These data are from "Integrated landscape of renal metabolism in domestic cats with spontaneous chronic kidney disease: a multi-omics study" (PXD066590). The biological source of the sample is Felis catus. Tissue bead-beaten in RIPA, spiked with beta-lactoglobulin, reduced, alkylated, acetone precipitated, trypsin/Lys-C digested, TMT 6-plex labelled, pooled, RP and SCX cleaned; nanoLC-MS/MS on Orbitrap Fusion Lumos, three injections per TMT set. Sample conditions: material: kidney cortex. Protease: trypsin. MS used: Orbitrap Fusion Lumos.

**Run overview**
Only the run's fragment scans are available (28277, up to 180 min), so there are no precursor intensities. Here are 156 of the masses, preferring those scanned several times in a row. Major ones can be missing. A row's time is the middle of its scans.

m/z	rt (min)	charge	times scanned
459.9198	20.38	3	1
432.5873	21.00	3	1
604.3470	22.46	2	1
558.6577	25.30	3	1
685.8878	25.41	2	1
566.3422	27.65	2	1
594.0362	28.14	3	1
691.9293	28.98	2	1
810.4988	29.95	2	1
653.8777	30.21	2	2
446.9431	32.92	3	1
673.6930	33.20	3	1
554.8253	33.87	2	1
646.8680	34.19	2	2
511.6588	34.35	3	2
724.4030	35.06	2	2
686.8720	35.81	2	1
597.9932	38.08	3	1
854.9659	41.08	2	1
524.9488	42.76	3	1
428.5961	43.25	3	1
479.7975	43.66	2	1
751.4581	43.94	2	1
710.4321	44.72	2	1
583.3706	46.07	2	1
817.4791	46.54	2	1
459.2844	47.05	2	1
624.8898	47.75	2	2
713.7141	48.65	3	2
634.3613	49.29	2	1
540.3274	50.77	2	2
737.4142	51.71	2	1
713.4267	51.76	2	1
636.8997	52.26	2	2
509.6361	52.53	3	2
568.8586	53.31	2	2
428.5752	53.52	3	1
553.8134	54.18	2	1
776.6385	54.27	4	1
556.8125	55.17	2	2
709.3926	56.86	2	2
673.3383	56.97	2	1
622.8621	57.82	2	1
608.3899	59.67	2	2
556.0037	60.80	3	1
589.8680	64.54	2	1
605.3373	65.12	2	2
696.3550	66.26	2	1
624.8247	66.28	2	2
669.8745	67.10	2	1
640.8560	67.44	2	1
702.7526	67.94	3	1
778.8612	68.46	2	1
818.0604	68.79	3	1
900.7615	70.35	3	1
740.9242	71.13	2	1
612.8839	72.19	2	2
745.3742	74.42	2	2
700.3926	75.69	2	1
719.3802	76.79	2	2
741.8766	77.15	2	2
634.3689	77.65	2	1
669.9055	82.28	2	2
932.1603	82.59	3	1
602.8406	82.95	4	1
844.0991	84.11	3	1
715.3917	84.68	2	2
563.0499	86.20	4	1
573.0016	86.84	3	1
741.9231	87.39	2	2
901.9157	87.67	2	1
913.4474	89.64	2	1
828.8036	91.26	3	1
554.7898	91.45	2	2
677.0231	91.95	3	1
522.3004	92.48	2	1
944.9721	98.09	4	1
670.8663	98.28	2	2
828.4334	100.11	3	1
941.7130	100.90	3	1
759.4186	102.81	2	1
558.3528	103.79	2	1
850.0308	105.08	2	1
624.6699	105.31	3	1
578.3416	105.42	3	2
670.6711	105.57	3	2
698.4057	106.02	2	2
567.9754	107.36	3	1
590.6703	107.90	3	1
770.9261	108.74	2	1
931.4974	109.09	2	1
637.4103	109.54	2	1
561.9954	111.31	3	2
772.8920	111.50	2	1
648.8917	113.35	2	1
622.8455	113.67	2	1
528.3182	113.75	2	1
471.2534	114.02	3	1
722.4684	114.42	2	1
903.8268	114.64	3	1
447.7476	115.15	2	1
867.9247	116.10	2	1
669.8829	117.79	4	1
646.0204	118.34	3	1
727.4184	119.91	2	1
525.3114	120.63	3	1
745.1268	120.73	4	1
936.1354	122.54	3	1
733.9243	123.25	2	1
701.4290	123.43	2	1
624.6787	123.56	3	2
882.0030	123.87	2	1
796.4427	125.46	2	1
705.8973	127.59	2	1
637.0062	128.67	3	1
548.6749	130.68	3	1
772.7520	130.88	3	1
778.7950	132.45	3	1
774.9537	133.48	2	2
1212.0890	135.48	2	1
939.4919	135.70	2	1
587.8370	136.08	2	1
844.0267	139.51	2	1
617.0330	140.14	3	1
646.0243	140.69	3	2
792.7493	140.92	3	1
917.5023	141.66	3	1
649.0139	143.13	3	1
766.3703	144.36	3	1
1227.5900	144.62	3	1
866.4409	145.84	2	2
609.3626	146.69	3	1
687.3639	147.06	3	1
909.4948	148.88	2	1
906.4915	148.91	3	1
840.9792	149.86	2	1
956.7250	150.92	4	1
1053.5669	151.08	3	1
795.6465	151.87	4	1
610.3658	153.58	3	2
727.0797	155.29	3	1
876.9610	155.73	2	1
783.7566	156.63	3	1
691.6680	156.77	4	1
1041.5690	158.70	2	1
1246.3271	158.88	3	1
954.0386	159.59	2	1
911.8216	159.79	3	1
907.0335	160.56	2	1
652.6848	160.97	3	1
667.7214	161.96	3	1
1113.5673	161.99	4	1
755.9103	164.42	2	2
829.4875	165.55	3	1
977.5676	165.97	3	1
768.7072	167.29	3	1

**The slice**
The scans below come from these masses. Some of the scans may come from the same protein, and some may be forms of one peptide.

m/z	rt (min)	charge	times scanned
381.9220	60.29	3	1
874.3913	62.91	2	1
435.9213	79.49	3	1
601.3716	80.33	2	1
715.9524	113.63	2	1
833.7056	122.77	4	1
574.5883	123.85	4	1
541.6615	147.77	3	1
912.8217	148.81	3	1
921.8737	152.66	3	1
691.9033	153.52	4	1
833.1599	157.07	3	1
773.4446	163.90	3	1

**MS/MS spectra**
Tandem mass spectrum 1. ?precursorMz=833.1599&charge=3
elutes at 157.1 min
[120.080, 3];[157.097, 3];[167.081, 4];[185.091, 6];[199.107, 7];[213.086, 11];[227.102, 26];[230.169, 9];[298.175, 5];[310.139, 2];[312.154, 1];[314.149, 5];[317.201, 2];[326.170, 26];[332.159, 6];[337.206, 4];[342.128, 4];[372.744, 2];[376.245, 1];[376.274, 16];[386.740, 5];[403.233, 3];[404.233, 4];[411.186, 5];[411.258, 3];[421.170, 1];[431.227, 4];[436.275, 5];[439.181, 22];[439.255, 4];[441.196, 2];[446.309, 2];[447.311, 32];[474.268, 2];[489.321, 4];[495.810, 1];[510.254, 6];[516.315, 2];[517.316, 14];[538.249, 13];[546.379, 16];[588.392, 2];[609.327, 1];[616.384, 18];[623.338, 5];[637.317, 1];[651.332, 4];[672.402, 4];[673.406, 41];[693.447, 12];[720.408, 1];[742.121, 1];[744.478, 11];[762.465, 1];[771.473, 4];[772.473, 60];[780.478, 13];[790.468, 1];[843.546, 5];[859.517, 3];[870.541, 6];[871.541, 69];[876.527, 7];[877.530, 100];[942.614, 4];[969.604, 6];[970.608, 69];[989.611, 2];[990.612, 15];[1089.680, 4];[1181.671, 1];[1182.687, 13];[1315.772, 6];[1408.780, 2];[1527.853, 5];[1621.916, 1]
Best hit: [TMT6plex]-SSLVGVVVPDPEVLPSFVAK[TMT6plex]
Probability: 0.99
From: Long-chain-fatty-acid--CoA ligase (ACSL5, A0ABI7W132)
Ions assigned: 376.274: y1 | 447.311: y2 | 546.379: y3 | 693.447: y4 | 780.478: y5 | 877.530: y6 | 990.612: y7 | 495.810: y7^2+ | 1089.680: y8 | 1315.772: y10 | 1527.853: y12 | 317.201: b1 | 404.233: b2 | 517.316: b3 | 616.384: b4 | 673.406: b5 | 772.473: b6 | 871.541: b7 | 970.608: b8 | 1182.687: b10 | 1408.780: b12 | 762.465: y5-18 | 859.517: y6-18 | 489.321: a3 | 588.392: a4 | 744.478: a6 | 843.546: a7 | 942.614: a8 | 157.097: VG internal | 167.081: PS-18 internal | 185.091: PS internal | 199.107: PE-28 internal | 213.086: PD internal | 227.102: PE internal | 298.175: LPS internal | 310.139: PDP internal | 312.154: VPD internal | 314.149: PSF-18 internal | 326.170: PEV internal | 332.159: PSF internal | 342.128: DPE internal | 431.227: PSFV internal | 439.181: PDPE internal | 439.255: PEVL internal | 441.196: DPEV internal | 538.249: PDPEV internal | 623.338: PEVLPS internal | 651.332: PDPEVL internal | 120.080: imm. F | 230.169: whole tag

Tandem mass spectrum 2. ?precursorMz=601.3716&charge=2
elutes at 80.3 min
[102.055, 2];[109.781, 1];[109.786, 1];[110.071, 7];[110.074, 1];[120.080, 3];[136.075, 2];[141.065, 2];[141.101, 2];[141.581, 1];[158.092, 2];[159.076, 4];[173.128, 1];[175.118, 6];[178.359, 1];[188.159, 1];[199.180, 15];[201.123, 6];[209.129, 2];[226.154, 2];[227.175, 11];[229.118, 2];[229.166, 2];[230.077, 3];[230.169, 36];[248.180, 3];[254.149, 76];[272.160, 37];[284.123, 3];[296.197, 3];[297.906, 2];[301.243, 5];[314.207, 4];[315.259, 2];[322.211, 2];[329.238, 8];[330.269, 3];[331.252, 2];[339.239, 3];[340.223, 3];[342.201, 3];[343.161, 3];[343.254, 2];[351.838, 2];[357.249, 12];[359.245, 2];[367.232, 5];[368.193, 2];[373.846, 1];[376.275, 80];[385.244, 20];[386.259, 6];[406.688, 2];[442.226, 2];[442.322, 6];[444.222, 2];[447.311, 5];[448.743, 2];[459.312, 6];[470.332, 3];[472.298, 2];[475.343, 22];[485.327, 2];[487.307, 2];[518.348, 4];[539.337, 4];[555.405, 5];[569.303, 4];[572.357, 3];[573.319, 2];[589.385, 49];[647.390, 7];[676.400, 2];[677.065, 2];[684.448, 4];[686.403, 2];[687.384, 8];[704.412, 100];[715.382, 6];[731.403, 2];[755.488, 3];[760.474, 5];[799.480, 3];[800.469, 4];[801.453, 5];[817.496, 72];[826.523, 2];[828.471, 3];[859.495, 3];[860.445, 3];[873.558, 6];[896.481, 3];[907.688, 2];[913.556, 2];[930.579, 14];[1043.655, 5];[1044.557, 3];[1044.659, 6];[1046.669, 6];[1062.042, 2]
Best hit: ASLLIDNVK[TMT6plex]
Probability: 0.99
From: Long-chain-fatty-acid--CoA ligase (ACSL5, A0ABI7W132)
Ions assigned: 376.275: y1 | 475.343: y2 | 589.385: y3 | 704.412: y4 | 817.496: y5 | 930.579: y6 | 1043.655: y7 | 159.076: b2 | 272.160: b3 | 385.244: b4 | 359.245: y1-17 | 572.357: y3-17 | 686.403: y4-18 | 687.384: y4-17 | 799.480: y5-18 | 800.469: y5-17 | 913.556: y6-17 | 141.065: b2-18 | 254.149: b3-18 | 367.232: b4-18 | 357.249: a4 | 173.128: SL-28 internal | 199.180: LL-28 internal | 201.123: SL internal | 227.175: LL internal | 229.118: ID internal | 230.077: DN internal | 296.197: SLL-18 internal | 314.207: SLL internal | 342.201: LID internal | 343.161: IDN internal | 442.226: IDNV internal | 230.169: whole tag

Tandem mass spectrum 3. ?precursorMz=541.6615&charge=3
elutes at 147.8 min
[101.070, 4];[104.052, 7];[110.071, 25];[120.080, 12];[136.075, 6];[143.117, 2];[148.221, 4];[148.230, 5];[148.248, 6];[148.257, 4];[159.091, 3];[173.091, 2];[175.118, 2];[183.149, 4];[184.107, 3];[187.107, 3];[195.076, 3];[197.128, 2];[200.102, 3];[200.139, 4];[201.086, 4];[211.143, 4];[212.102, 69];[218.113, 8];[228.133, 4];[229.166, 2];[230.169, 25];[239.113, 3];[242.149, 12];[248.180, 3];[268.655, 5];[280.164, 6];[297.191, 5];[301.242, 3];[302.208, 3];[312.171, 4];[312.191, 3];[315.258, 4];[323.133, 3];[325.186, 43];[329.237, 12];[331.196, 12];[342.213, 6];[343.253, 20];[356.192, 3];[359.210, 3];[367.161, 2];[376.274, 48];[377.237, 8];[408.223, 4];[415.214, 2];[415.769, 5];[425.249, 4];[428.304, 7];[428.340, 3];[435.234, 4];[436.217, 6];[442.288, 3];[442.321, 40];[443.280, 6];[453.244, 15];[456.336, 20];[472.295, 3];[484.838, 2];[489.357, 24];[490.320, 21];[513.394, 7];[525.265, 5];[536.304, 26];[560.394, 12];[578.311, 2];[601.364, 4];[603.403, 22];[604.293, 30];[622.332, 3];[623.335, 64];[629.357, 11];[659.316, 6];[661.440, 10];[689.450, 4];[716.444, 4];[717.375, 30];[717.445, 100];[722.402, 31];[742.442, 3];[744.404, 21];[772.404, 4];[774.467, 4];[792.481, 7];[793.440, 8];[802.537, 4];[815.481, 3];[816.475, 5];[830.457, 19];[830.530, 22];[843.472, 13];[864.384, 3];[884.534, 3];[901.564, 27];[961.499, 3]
Best hit: [TMT6plex]-FLLNLAVSC[Carbamidomethyl]K[TMT6plex]
Probability: 0.99
From: Long-chain-fatty-acid--CoA ligase (ACSL5, A0ABI7W132)
Ions assigned: 376.274: y1 | 536.304: y2 | 268.655: y2^2+ | 623.335: y3 | 312.171: y3^2+ | 722.402: y4 | 793.440: y5 | 377.237: b1 | 490.320: b2 | 603.403: b3 | 717.445: b4 | 830.530: b5 | 901.564: b6 | 884.534: b6-17 | 689.450: a4 | 802.537: a5 | 120.080: imm. F | 230.169: whole tag

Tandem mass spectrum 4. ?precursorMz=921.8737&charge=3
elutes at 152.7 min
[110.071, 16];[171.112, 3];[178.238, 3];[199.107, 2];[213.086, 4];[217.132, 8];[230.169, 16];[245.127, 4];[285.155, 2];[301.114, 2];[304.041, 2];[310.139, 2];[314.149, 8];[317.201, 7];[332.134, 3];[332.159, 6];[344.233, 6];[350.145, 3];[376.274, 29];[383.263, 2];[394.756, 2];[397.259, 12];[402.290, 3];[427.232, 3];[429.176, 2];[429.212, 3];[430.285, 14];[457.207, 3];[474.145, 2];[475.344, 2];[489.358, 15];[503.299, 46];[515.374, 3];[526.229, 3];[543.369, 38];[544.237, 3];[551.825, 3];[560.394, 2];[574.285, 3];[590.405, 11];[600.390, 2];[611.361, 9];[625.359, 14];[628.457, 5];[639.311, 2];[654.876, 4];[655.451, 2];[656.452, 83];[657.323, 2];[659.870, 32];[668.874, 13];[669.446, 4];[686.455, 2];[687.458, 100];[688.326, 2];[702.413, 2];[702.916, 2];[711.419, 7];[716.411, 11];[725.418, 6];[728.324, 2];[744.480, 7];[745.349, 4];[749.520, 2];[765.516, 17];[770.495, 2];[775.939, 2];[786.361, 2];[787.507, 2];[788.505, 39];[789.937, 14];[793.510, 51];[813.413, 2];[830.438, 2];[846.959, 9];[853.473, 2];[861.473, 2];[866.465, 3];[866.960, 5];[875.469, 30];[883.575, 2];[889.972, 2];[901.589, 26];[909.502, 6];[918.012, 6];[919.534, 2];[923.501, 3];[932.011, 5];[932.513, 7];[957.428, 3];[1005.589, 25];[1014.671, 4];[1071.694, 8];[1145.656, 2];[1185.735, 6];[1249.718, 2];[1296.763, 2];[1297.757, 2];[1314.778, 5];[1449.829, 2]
Best hit: [TMT6plex]-SILLHPDPFSIENGLLTPTLK[TMT6plex]
Probability: 0.99
From: Long-chain-fatty-acid--CoA ligase (ACSL5, A0ABI7W132)
Ions assigned: 376.274: y1 | 489.358: y2 | 590.405: y3 | 687.458: y4 | 344.233: y4^2+ | 788.505: y5 | 394.756: y5^2+ | 901.589: y6 | 1014.671: y7 | 1071.694: y8 | 1185.735: y9 | 1314.778: y10 | 317.201: b1 | 430.285: b2 | 543.369: b3 | 656.452: b4 | 793.510: b5 | 397.259: b5^2+ | 1005.589: b7 | 503.299: b7^2+ | 551.825: b8^2+ | 1249.718: b9 | 625.359: b9^2+ | 668.874: b10^2+ | 1449.829: b11 | 725.418: b11^2+ | 789.937: b12^2+ | 846.959: b13^2+ | 875.469: b14^2+ | 932.011: b15^2+ | 669.446: y4-18 | 770.495: y5-18 | 883.575: y6-18 | 1296.763: y10-18 | 1297.757: y10-17 | 659.870: b10-18^2+ | 716.411: b11-18^2+ | 866.465: b14-18^2+ | 866.960: b14-17^2+ | 923.501: b15-17^2+ | 402.290: a2 | 515.374: a3 | 628.457: a4 | 765.516: a5 | 171.112: GL internal | 199.107: TP internal | 213.086: PD internal | 217.132: PF-28 internal | 245.127: PF internal | 285.155: NGL internal | 301.114: ENG internal | 310.139: PDP internal | 314.149: PFS-18 internal | 332.159: PFS internal | 350.145: HPD internal | 457.207: PDPF internal | 544.237: PDPFS internal | 574.285: PFSIE internal | 657.323: PDPFSI internal | 688.326: PFSIEN internal | 110.071: imm. H | 230.169: whole tag | 932.513: b15^2+ isotope

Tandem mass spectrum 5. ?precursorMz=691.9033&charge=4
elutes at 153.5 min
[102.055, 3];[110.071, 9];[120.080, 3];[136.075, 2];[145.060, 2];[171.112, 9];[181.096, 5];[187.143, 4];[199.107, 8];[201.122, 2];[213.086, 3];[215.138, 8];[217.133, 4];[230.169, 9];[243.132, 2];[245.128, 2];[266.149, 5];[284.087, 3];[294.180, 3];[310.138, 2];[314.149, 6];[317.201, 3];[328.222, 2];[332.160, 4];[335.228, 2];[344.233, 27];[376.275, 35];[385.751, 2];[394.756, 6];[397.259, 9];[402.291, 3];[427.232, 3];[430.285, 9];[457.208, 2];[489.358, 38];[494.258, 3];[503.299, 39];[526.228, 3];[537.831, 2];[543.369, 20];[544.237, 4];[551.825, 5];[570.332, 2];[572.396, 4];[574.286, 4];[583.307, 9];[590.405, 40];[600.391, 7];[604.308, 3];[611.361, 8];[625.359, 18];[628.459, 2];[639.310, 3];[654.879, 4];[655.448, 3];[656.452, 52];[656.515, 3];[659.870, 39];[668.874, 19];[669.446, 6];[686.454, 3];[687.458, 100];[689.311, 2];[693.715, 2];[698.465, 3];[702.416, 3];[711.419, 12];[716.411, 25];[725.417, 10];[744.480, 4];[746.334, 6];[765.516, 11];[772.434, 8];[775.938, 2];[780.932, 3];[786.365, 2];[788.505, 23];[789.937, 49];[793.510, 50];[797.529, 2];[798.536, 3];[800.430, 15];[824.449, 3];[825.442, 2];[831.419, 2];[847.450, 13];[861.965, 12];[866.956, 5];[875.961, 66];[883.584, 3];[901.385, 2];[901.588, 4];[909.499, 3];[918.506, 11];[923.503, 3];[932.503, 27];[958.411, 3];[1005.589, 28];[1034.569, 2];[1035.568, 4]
Compared with scan 4, this peptide measures about 0.98 Da heavier. Shared peaks include scan 4's y1, y2, y3, y4, y4^2+, y5, y5^2+ and y6. Shifted by that mass, divided by the ion's charge: that scan's b13^2+ to 847.450, b14^2+ to 875.961, b15^2+ to 932.503.
Best hit: [TMT6plex]-SILLHPDPFSIEN[Deamidated]GLLTPTLK[TMT6plex]
Probability: 0.98
From: Long-chain-fatty-acid--CoA ligase (ACSL5, A0ABI7W132)
Ions assigned: 376.275: y1 | 489.358: y2 | 590.405: y3 | 687.458: y4 | 344.233: y4^2+ | 788.505: y5 | 394.756: y5^2+ | 901.588: y6 | 317.201: b1 | 430.285: b2 | 543.369: b3 | 656.452: b4 | 793.510: b5 | 397.259: b5^2+ | 1005.589: b7 | 503.299: b7^2+ | 551.825: b8^2+ | 625.359: b9^2+ | 668.874: b10^2+ | 725.417: b11^2+ | 789.937: b12^2+ | 847.450: b13^2+ | 875.961: b14^2+ | 932.503: b15^2+ | 572.396: y3-18 | 669.446: y4-18 | 335.228: y4-18^2+ | 385.751: y5-18^2+ | 883.584: y6-18 | 659.870: b10-18^2+ | 716.411: b11-18^2+ | 780.932: b12-18^2+ | 866.956: b14-18^2+ | 923.503: b15-18^2+ | 402.291: a2 | 628.459: a4 | 765.516: a5 | 171.112: GL internal | 181.096: TP-18 internal | 187.143: LT-28 internal | 199.107: TP internal | 201.122: SI internal | 213.086: PD internal | 215.138: LT internal | 217.133: PF-28 internal | 243.132: IE internal | 245.128: PF internal | 310.138: PDP internal | 314.149: PFS-18 internal | 328.222: LLT internal | 332.160: PFS internal | 457.208: PDPF internal | 544.237: PDPFS internal | 574.286: PFSIE internal | 689.311: PFSIEN[Deamidated] internal | 102.055: imm. E | 110.071: imm. H | 120.080: imm. F | 230.169: whole tag

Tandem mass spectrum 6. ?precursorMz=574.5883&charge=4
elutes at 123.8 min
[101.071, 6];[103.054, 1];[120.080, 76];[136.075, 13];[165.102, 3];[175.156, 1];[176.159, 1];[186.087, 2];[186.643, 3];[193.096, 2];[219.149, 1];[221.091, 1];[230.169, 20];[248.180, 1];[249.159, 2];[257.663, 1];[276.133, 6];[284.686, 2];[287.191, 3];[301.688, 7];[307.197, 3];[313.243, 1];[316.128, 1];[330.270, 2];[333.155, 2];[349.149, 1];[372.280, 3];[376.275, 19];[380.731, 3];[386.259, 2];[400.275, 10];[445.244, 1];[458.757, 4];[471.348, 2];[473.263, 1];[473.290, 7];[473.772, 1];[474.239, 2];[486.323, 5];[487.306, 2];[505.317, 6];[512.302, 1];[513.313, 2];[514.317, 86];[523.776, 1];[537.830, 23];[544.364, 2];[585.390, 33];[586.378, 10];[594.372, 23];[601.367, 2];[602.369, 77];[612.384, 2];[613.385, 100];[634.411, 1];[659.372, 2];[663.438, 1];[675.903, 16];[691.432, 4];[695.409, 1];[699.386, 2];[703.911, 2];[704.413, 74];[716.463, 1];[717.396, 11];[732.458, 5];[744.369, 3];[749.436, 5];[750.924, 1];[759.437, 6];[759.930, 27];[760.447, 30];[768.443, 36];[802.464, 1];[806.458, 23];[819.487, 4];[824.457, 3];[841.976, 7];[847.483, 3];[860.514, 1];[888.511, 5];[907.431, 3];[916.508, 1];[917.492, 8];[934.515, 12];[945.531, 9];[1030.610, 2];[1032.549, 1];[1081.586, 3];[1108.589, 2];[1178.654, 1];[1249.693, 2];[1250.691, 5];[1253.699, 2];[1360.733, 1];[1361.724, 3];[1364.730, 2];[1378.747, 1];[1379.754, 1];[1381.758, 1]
Best hit: [TMT6plex]-GINVFQGYLK[TMT6plex]DPEK[TMT6plex]
Probability: 0.99
From: Long-chain-fatty-acid--CoA ligase (ACSL5, A0ABI7W132)
Ions assigned: 376.275: y1 | 505.317: y2 | 602.369: y3 | 301.688: y3^2+ | 717.396: y4 | 537.830: y5^2+ | 594.372: y6^2+ | 675.903: y7^2+ | 704.413: y8^2+ | 768.443: y9^2+ | 841.976: y10^2+ | 287.191: b1 | 400.275: b2 | 514.317: b3 | 613.385: b4 | 760.447: b5 | 888.511: b6 | 945.531: b7 | 1108.589: b8 | 847.483: b11^2+ | 487.306: y2-18 | 699.386: y4-18 | 695.409: y8-18^2+ | 759.437: y9-18^2+ | 759.930: y9-17^2+ | 372.280: a2 | 486.323: a3 | 585.390: a4 | 732.458: a5 | 860.514: a6 | 186.087: QG internal | 193.096: GY-28 internal | 221.091: GY internal | 276.133: FQ internal | 333.155: FQG internal | 349.149: QGY internal | 471.348: LK[TMT6plex] internal | 473.290: K[TMT6plex]D internal | 586.378: LK[TMT6plex]D internal | 634.411: YLK[TMT6plex] internal | 691.432: GYLK[TMT6plex] internal | 749.436: YLK[TMT6plex]D internal | 101.071: imm. Q | 120.080: imm. F | 136.075: imm. Y | 230.169: whole tag

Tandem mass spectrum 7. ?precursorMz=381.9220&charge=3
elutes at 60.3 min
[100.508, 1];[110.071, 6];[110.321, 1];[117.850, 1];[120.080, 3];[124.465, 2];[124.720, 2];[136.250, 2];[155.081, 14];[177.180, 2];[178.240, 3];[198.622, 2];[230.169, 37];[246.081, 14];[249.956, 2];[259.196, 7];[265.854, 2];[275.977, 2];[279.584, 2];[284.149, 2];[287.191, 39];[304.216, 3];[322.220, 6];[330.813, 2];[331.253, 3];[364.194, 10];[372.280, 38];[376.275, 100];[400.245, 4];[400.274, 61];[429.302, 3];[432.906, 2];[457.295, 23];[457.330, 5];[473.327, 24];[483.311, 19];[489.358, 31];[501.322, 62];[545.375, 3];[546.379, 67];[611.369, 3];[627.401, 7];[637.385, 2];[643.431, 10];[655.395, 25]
Best hit: [TMT6plex]-GLTPGLK[TMT6plex]
Probability: 0.99
From: Long-chain-fatty-acid--CoA ligase (ACSL5, A0ABI7W132)
Ions assigned: 376.275: y1 | 489.358: y2 | 546.379: y3 | 643.431: y4 | 322.220: y4^2+ | 287.191: b1 | 400.274: b2 | 501.322: b3 | 655.395: b5 | 483.311: b3-18 | 637.385: b5-18 | 259.196: a1 | 372.280: a2 | 473.327: a3 | 627.401: a5 | 155.081: PG internal | 230.169: whole tag

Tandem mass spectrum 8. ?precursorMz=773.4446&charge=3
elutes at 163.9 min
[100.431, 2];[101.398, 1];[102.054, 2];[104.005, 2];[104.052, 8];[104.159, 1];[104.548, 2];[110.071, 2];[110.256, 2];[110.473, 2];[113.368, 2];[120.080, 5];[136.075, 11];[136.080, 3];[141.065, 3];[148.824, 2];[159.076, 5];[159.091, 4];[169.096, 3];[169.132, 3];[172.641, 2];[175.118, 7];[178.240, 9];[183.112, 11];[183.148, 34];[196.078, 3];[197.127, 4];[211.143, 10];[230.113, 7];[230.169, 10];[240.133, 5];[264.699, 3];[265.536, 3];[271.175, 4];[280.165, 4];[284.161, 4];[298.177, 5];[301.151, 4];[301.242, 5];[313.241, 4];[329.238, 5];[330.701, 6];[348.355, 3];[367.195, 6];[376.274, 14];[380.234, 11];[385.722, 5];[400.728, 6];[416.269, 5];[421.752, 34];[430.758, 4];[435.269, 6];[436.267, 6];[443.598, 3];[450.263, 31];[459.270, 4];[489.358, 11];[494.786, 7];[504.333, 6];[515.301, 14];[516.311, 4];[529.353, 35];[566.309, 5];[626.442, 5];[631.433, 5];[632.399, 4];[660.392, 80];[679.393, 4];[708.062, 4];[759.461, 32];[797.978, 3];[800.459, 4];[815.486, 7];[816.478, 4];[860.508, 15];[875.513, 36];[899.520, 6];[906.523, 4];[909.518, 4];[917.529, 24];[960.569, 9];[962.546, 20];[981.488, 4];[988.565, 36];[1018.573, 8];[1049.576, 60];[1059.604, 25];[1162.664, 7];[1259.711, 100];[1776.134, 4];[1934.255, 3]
Best hit: [TMT6plex]-VSLMVTGAAPISSPVLMFLR
Probability: 0.99
From: Long-chain-fatty-acid--CoA ligase (ACSL5, A0ABI7W132)
Ions assigned: 175.118: y1 | 435.269: y3 | 566.309: y4 | 679.393: y5 | 875.513: y7 | 962.546: y8 | 1049.576: y9 | 1162.664: y10 | 1259.711: y11 | 329.238: b1 | 416.269: b2 | 529.353: b3 | 660.392: b4 | 759.461: b5 | 860.508: b6 | 917.529: b7 | 988.565: b8 | 1059.604: b9 | 271.175: y2-17 | 899.520: b7-18 | 301.242: a1 | 632.399: a4 | 960.569: a8 | 141.065: TG-18 internal | 159.076: TG internal | 169.096: AP internal | 169.132: PV-28 internal | 183.148: PI-28 internal | 197.127: PV internal | 211.143: PI internal | 230.113: TGA internal | 240.133: AAP internal | 280.165: PIS-18 internal | 284.161: SPV internal | 298.177: PIS internal | 301.151: TGAA internal | 104.052: imm. M | 120.080: imm. F | 230.169: whole tag

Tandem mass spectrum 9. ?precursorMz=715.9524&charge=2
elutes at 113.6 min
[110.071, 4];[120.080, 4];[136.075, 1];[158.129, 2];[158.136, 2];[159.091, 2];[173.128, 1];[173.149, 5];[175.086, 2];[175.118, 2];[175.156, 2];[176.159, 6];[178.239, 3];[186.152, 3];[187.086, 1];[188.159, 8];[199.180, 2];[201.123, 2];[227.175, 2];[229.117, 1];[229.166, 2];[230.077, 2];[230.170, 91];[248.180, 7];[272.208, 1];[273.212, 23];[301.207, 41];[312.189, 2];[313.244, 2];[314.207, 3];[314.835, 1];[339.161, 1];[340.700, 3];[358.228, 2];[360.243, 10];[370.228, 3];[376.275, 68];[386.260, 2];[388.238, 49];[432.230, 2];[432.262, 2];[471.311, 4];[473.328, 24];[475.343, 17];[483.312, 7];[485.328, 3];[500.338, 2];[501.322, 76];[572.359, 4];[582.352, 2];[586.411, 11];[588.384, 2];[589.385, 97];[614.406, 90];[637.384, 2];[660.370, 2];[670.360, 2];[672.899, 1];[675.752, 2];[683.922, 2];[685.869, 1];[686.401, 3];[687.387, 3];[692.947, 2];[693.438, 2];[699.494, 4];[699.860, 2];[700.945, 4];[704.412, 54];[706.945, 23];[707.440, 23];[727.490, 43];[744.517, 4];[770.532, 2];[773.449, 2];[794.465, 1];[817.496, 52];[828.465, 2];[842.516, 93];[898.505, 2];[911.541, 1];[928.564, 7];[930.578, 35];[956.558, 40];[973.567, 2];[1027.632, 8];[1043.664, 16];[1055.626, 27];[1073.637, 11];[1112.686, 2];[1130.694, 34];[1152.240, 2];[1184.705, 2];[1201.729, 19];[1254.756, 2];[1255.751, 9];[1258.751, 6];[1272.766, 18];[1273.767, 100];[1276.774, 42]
Against scan 2, the neutral mass is about 229.16 Da heavier. Recurring here: scan 2's y1, y2, y3, y4, y5, y6 and y7. Shifted by that mass: scan 2's b2 to 388.238, b3 to 501.322, b4 to 614.406.
Best hit: [TMT6plex]-ASLLIDNVK[TMT6plex]
Probability: 0.99
From: Long-chain-fatty-acid--CoA ligase (ACSL5, A0ABI7W132)
Ions assigned: 376.275: y1 | 475.343: y2 | 589.385: y3 | 704.412: y4 | 817.496: y5 | 930.578: y6 | 1043.664: y7 | 1130.694: y8 | 301.207: b1 | 388.238: b2 | 501.322: b3 | 614.406: b4 | 727.490: b5 | 842.516: b6 | 956.558: b7 | 1055.626: b8 | 572.359: y3-17 | 686.401: y4-18 | 687.387: y4-17 | 1112.686: y8-18 | 370.228: b2-18 | 483.312: b3-18 | 273.212: a1 | 360.243: a2 | 473.328: a3 | 586.411: a4 | 699.494: a5 | 928.564: a7 | 1027.632: a8 | 706.945: prec-18^2+ | 707.440: prec-17^2+ | 173.128: SL-28 internal | 199.180: LL-28 internal | 201.123: SL internal | 227.175: LL internal | 229.117: ID internal | 230.077: DN internal | 314.207: SLL internal | 230.170: whole tag

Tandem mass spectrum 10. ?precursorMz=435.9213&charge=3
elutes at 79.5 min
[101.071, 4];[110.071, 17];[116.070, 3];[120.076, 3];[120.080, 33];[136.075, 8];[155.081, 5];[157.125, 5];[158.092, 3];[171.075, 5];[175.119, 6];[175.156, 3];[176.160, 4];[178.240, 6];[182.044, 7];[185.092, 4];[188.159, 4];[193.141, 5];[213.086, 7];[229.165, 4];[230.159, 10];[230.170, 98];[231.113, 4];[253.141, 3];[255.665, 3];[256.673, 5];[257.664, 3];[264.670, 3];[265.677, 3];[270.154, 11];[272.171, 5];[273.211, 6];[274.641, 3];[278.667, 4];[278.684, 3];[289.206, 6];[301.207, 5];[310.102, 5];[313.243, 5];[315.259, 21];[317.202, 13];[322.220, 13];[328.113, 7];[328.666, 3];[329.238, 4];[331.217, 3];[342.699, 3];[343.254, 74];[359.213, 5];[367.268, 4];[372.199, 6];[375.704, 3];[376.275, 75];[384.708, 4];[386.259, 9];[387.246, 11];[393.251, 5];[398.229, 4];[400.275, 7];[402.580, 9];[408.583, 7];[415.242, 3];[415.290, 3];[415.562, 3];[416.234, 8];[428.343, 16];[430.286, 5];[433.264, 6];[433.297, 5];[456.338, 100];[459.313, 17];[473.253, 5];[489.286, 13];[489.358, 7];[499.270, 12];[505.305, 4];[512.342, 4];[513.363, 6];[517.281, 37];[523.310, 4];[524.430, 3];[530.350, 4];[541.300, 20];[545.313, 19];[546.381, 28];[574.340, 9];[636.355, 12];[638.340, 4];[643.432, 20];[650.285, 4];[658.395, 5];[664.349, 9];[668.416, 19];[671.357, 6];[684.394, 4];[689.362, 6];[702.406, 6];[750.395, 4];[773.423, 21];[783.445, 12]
Best hit: [TMT6plex]-LLPDDM[Oxidation]K[TMT6plex]
Probability: 0.95
From: Long-chain-fatty-acid--CoA ligase (ACSL5, A0ABI7W132)
Ions assigned: 376.275: y1 | 523.310: y2 | 638.340: y3 | 343.254: b1 | 456.338: b2 | 668.416: b4 | 783.445: b5 | 459.313: y2-64 | 574.340: y3-64 | 689.362: y4-64 | 473.253: y6-18^2+ | 315.259: a1 | 428.343: a2 | 328.113: PDD internal | 230.170: whole tag

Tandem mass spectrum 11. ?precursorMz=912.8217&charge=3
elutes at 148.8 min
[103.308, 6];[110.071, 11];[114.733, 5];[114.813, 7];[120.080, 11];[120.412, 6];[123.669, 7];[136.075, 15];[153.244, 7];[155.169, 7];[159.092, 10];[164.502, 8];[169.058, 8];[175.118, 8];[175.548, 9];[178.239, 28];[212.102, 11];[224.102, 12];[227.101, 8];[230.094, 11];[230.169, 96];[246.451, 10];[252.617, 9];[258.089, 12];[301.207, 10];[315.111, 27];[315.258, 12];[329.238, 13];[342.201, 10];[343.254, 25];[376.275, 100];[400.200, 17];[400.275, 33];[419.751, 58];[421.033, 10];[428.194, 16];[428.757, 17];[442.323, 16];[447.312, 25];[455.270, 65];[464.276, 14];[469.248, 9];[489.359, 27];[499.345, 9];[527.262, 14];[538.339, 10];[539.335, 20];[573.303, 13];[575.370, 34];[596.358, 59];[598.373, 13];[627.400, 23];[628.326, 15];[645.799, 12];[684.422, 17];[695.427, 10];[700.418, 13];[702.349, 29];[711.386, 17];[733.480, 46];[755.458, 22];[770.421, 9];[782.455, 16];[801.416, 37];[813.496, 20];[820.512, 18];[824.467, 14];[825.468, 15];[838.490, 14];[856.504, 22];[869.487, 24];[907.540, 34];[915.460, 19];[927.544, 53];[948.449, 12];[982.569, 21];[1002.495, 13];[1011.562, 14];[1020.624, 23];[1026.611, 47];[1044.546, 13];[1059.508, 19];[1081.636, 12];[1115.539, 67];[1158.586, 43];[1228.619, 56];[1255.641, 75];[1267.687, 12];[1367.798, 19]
Best hit: [TMT6plex]-AVPTGDTEDLPC[Carbamidomethyl]GLVLSSVGYK[TMT6plex]
Probability: 0.99
From: NADPH:adrenodoxin oxidoreductase, mitochondrial (FDXR, A0ABI8AL56)
Ions assigned: 376.275: y1 | 539.335: y2 | 596.358: y3 | 695.427: y4 | 782.455: y5 | 869.487: y6 | 982.569: y7 | 1081.636: y8 | 301.207: b1 | 400.275: b2 | 598.373: b4 | 770.421: b6 | 1115.539: b9 | 1228.619: b10 | 315.111: PC[Carbamidomethyl]G internal | 428.194: LPC[Carbamidomethyl]G internal | 527.262: PC[Carbamidomethyl]GLV internal | 136.075: imm. Y | 230.169: whole tag

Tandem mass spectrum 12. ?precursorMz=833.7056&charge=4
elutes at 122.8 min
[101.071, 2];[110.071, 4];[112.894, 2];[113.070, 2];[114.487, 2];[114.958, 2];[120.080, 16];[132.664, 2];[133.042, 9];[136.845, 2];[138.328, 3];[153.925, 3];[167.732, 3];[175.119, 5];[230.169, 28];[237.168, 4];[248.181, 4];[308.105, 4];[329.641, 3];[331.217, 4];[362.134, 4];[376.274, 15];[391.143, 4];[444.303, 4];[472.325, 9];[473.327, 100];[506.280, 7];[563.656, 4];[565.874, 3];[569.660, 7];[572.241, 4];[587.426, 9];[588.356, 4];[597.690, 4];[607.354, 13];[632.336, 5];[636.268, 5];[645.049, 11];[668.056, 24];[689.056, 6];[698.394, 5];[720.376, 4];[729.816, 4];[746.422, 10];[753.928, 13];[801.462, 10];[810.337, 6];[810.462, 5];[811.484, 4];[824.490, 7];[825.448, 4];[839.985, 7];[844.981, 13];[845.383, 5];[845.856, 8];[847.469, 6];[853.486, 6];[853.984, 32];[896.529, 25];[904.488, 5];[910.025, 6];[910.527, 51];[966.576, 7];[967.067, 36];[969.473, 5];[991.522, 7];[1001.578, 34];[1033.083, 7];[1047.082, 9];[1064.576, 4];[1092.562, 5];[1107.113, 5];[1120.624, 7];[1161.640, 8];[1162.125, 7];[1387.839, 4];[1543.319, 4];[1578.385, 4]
Best hit: [TMT6plex]-K[TMT6plex]PMPPRPEDLSIIC[Carbamidomethyl]FTSGTTGDPK[TMT6plex]
Probability: 0.99
From: Long-chain-fatty-acid--CoA ligase (ACSL5, A0ABI7W132)
Ions assigned: 376.274: y1 | 473.327: y2 | 237.168: y2^2+ | 588.356: y3 | 746.422: y5 | 847.469: y6 | 904.488: y7 | 991.522: y8 | 1092.562: y9 | 587.426: b1 | 753.928: b9^2+ | 810.462: b10^2+ | 853.984: b11^2+ | 569.660: b11^3+ | 910.527: b12^2+ | 607.354: b12^3+ | 967.067: b13^2+ | 645.049: b13^3+ | 1047.082: b14^2+ | 698.394: b14^3+ | 1120.624: b15^2+ | 801.462: b10-18^2+ | 844.981: b11-18^2+ | 1162.125: b16-18^2+ | 308.105: C[Carbamidomethyl]F internal | 120.080: imm. F | 133.042: imm. C(cam) | 230.169: whole tag

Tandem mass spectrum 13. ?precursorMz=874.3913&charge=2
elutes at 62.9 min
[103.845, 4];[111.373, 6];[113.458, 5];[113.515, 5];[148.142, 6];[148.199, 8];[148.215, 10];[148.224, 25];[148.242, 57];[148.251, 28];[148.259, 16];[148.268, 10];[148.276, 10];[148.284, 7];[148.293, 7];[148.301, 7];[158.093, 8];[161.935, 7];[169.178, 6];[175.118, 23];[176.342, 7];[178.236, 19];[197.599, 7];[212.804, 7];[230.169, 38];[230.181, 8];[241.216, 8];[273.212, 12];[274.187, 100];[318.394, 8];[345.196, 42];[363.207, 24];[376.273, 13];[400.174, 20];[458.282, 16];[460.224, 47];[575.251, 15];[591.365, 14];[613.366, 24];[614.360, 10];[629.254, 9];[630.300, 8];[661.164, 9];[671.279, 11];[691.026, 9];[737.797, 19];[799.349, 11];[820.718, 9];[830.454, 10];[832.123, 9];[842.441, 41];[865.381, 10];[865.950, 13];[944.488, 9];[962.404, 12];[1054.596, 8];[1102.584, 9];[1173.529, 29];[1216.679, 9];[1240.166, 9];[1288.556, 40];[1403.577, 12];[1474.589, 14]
Best hit: [TMT6plex]-DN[Deamidated]DSHYYFSDVR
Probability: 0.99
From: Long-chain-fatty-acid--CoA ligase (ACSL5, A0ABI7W132)
Ions assigned: 175.118: y1 | 274.187: y2 | 1173.529: y9 | 1288.556: y10 | 1403.577: y11 | 345.196: b1 | 460.224: b2 | 575.251: b3 | 962.404: b6 | 1474.589: b10 | 737.797: b10^2+ | 158.093: y1-17 | 671.279: b9-18^2+ | 865.381: prec-18^2+ | 230.169: whole tag

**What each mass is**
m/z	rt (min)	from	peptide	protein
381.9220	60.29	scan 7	[TMT6plex]-GLTPGLK[TMT6plex]	ACSL5
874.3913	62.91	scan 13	[TMT6plex]-DN[Deamidated]DSHYYFSDVR	ACSL5
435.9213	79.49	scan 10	[TMT6plex]-LLPDDM[Oxidation]K[TMT6plex]	ACSL5
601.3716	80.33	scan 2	ASLLIDNVK[TMT6plex]	ACSL5
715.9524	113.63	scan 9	[TMT6plex]-ASLLIDNVK[TMT6plex]	ACSL5
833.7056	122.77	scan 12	[TMT6plex]-K[TMT6plex]PMPPRPEDLSIIC[Carbamidomethyl]FTSGTTGDPK[TMT6plex]	ACSL5
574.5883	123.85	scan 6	[TMT6plex]-GINVFQGYLK[TMT6plex]DPEK[TMT6plex]	ACSL5
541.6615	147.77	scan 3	[TMT6plex]-FLLNLAVSC[Carbamidomethyl]K[TMT6plex]	ACSL5
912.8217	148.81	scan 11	[TMT6plex]-AVPTGDTEDLPC[Carbamidomethyl]GLVLSSVGYK[TMT6plex]	FDXR
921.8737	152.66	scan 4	[TMT6plex]-SILLHPDPFSIENGLLTPTLK[TMT6plex]	ACSL5
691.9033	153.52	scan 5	[TMT6plex]-SILLHPDPFSIEN[Deamidated]GLLTPTLK[TMT6plex]	ACSL5
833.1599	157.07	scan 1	[TMT6plex]-SSLVGVVVPDPEVLPSFVAK[TMT6plex]	ACSL5
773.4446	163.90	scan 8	[TMT6plex]-VSLMVTGAAPISSPVLMFLR	ACSL5

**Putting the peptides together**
- Scans 1, 2, 3, 4, 5, 6, 7, 8, 9, 10, 12 and 13: 10 peptides of Long-chain-fatty-acid--CoA ligase (ACSL5, A0ABI7W132). These scans cover residues 117-128, 244-252, 254-260, 299-322, 388-394, 426-435, 466-485, 550-563, 633-652 and 693-713 of its 736 residues.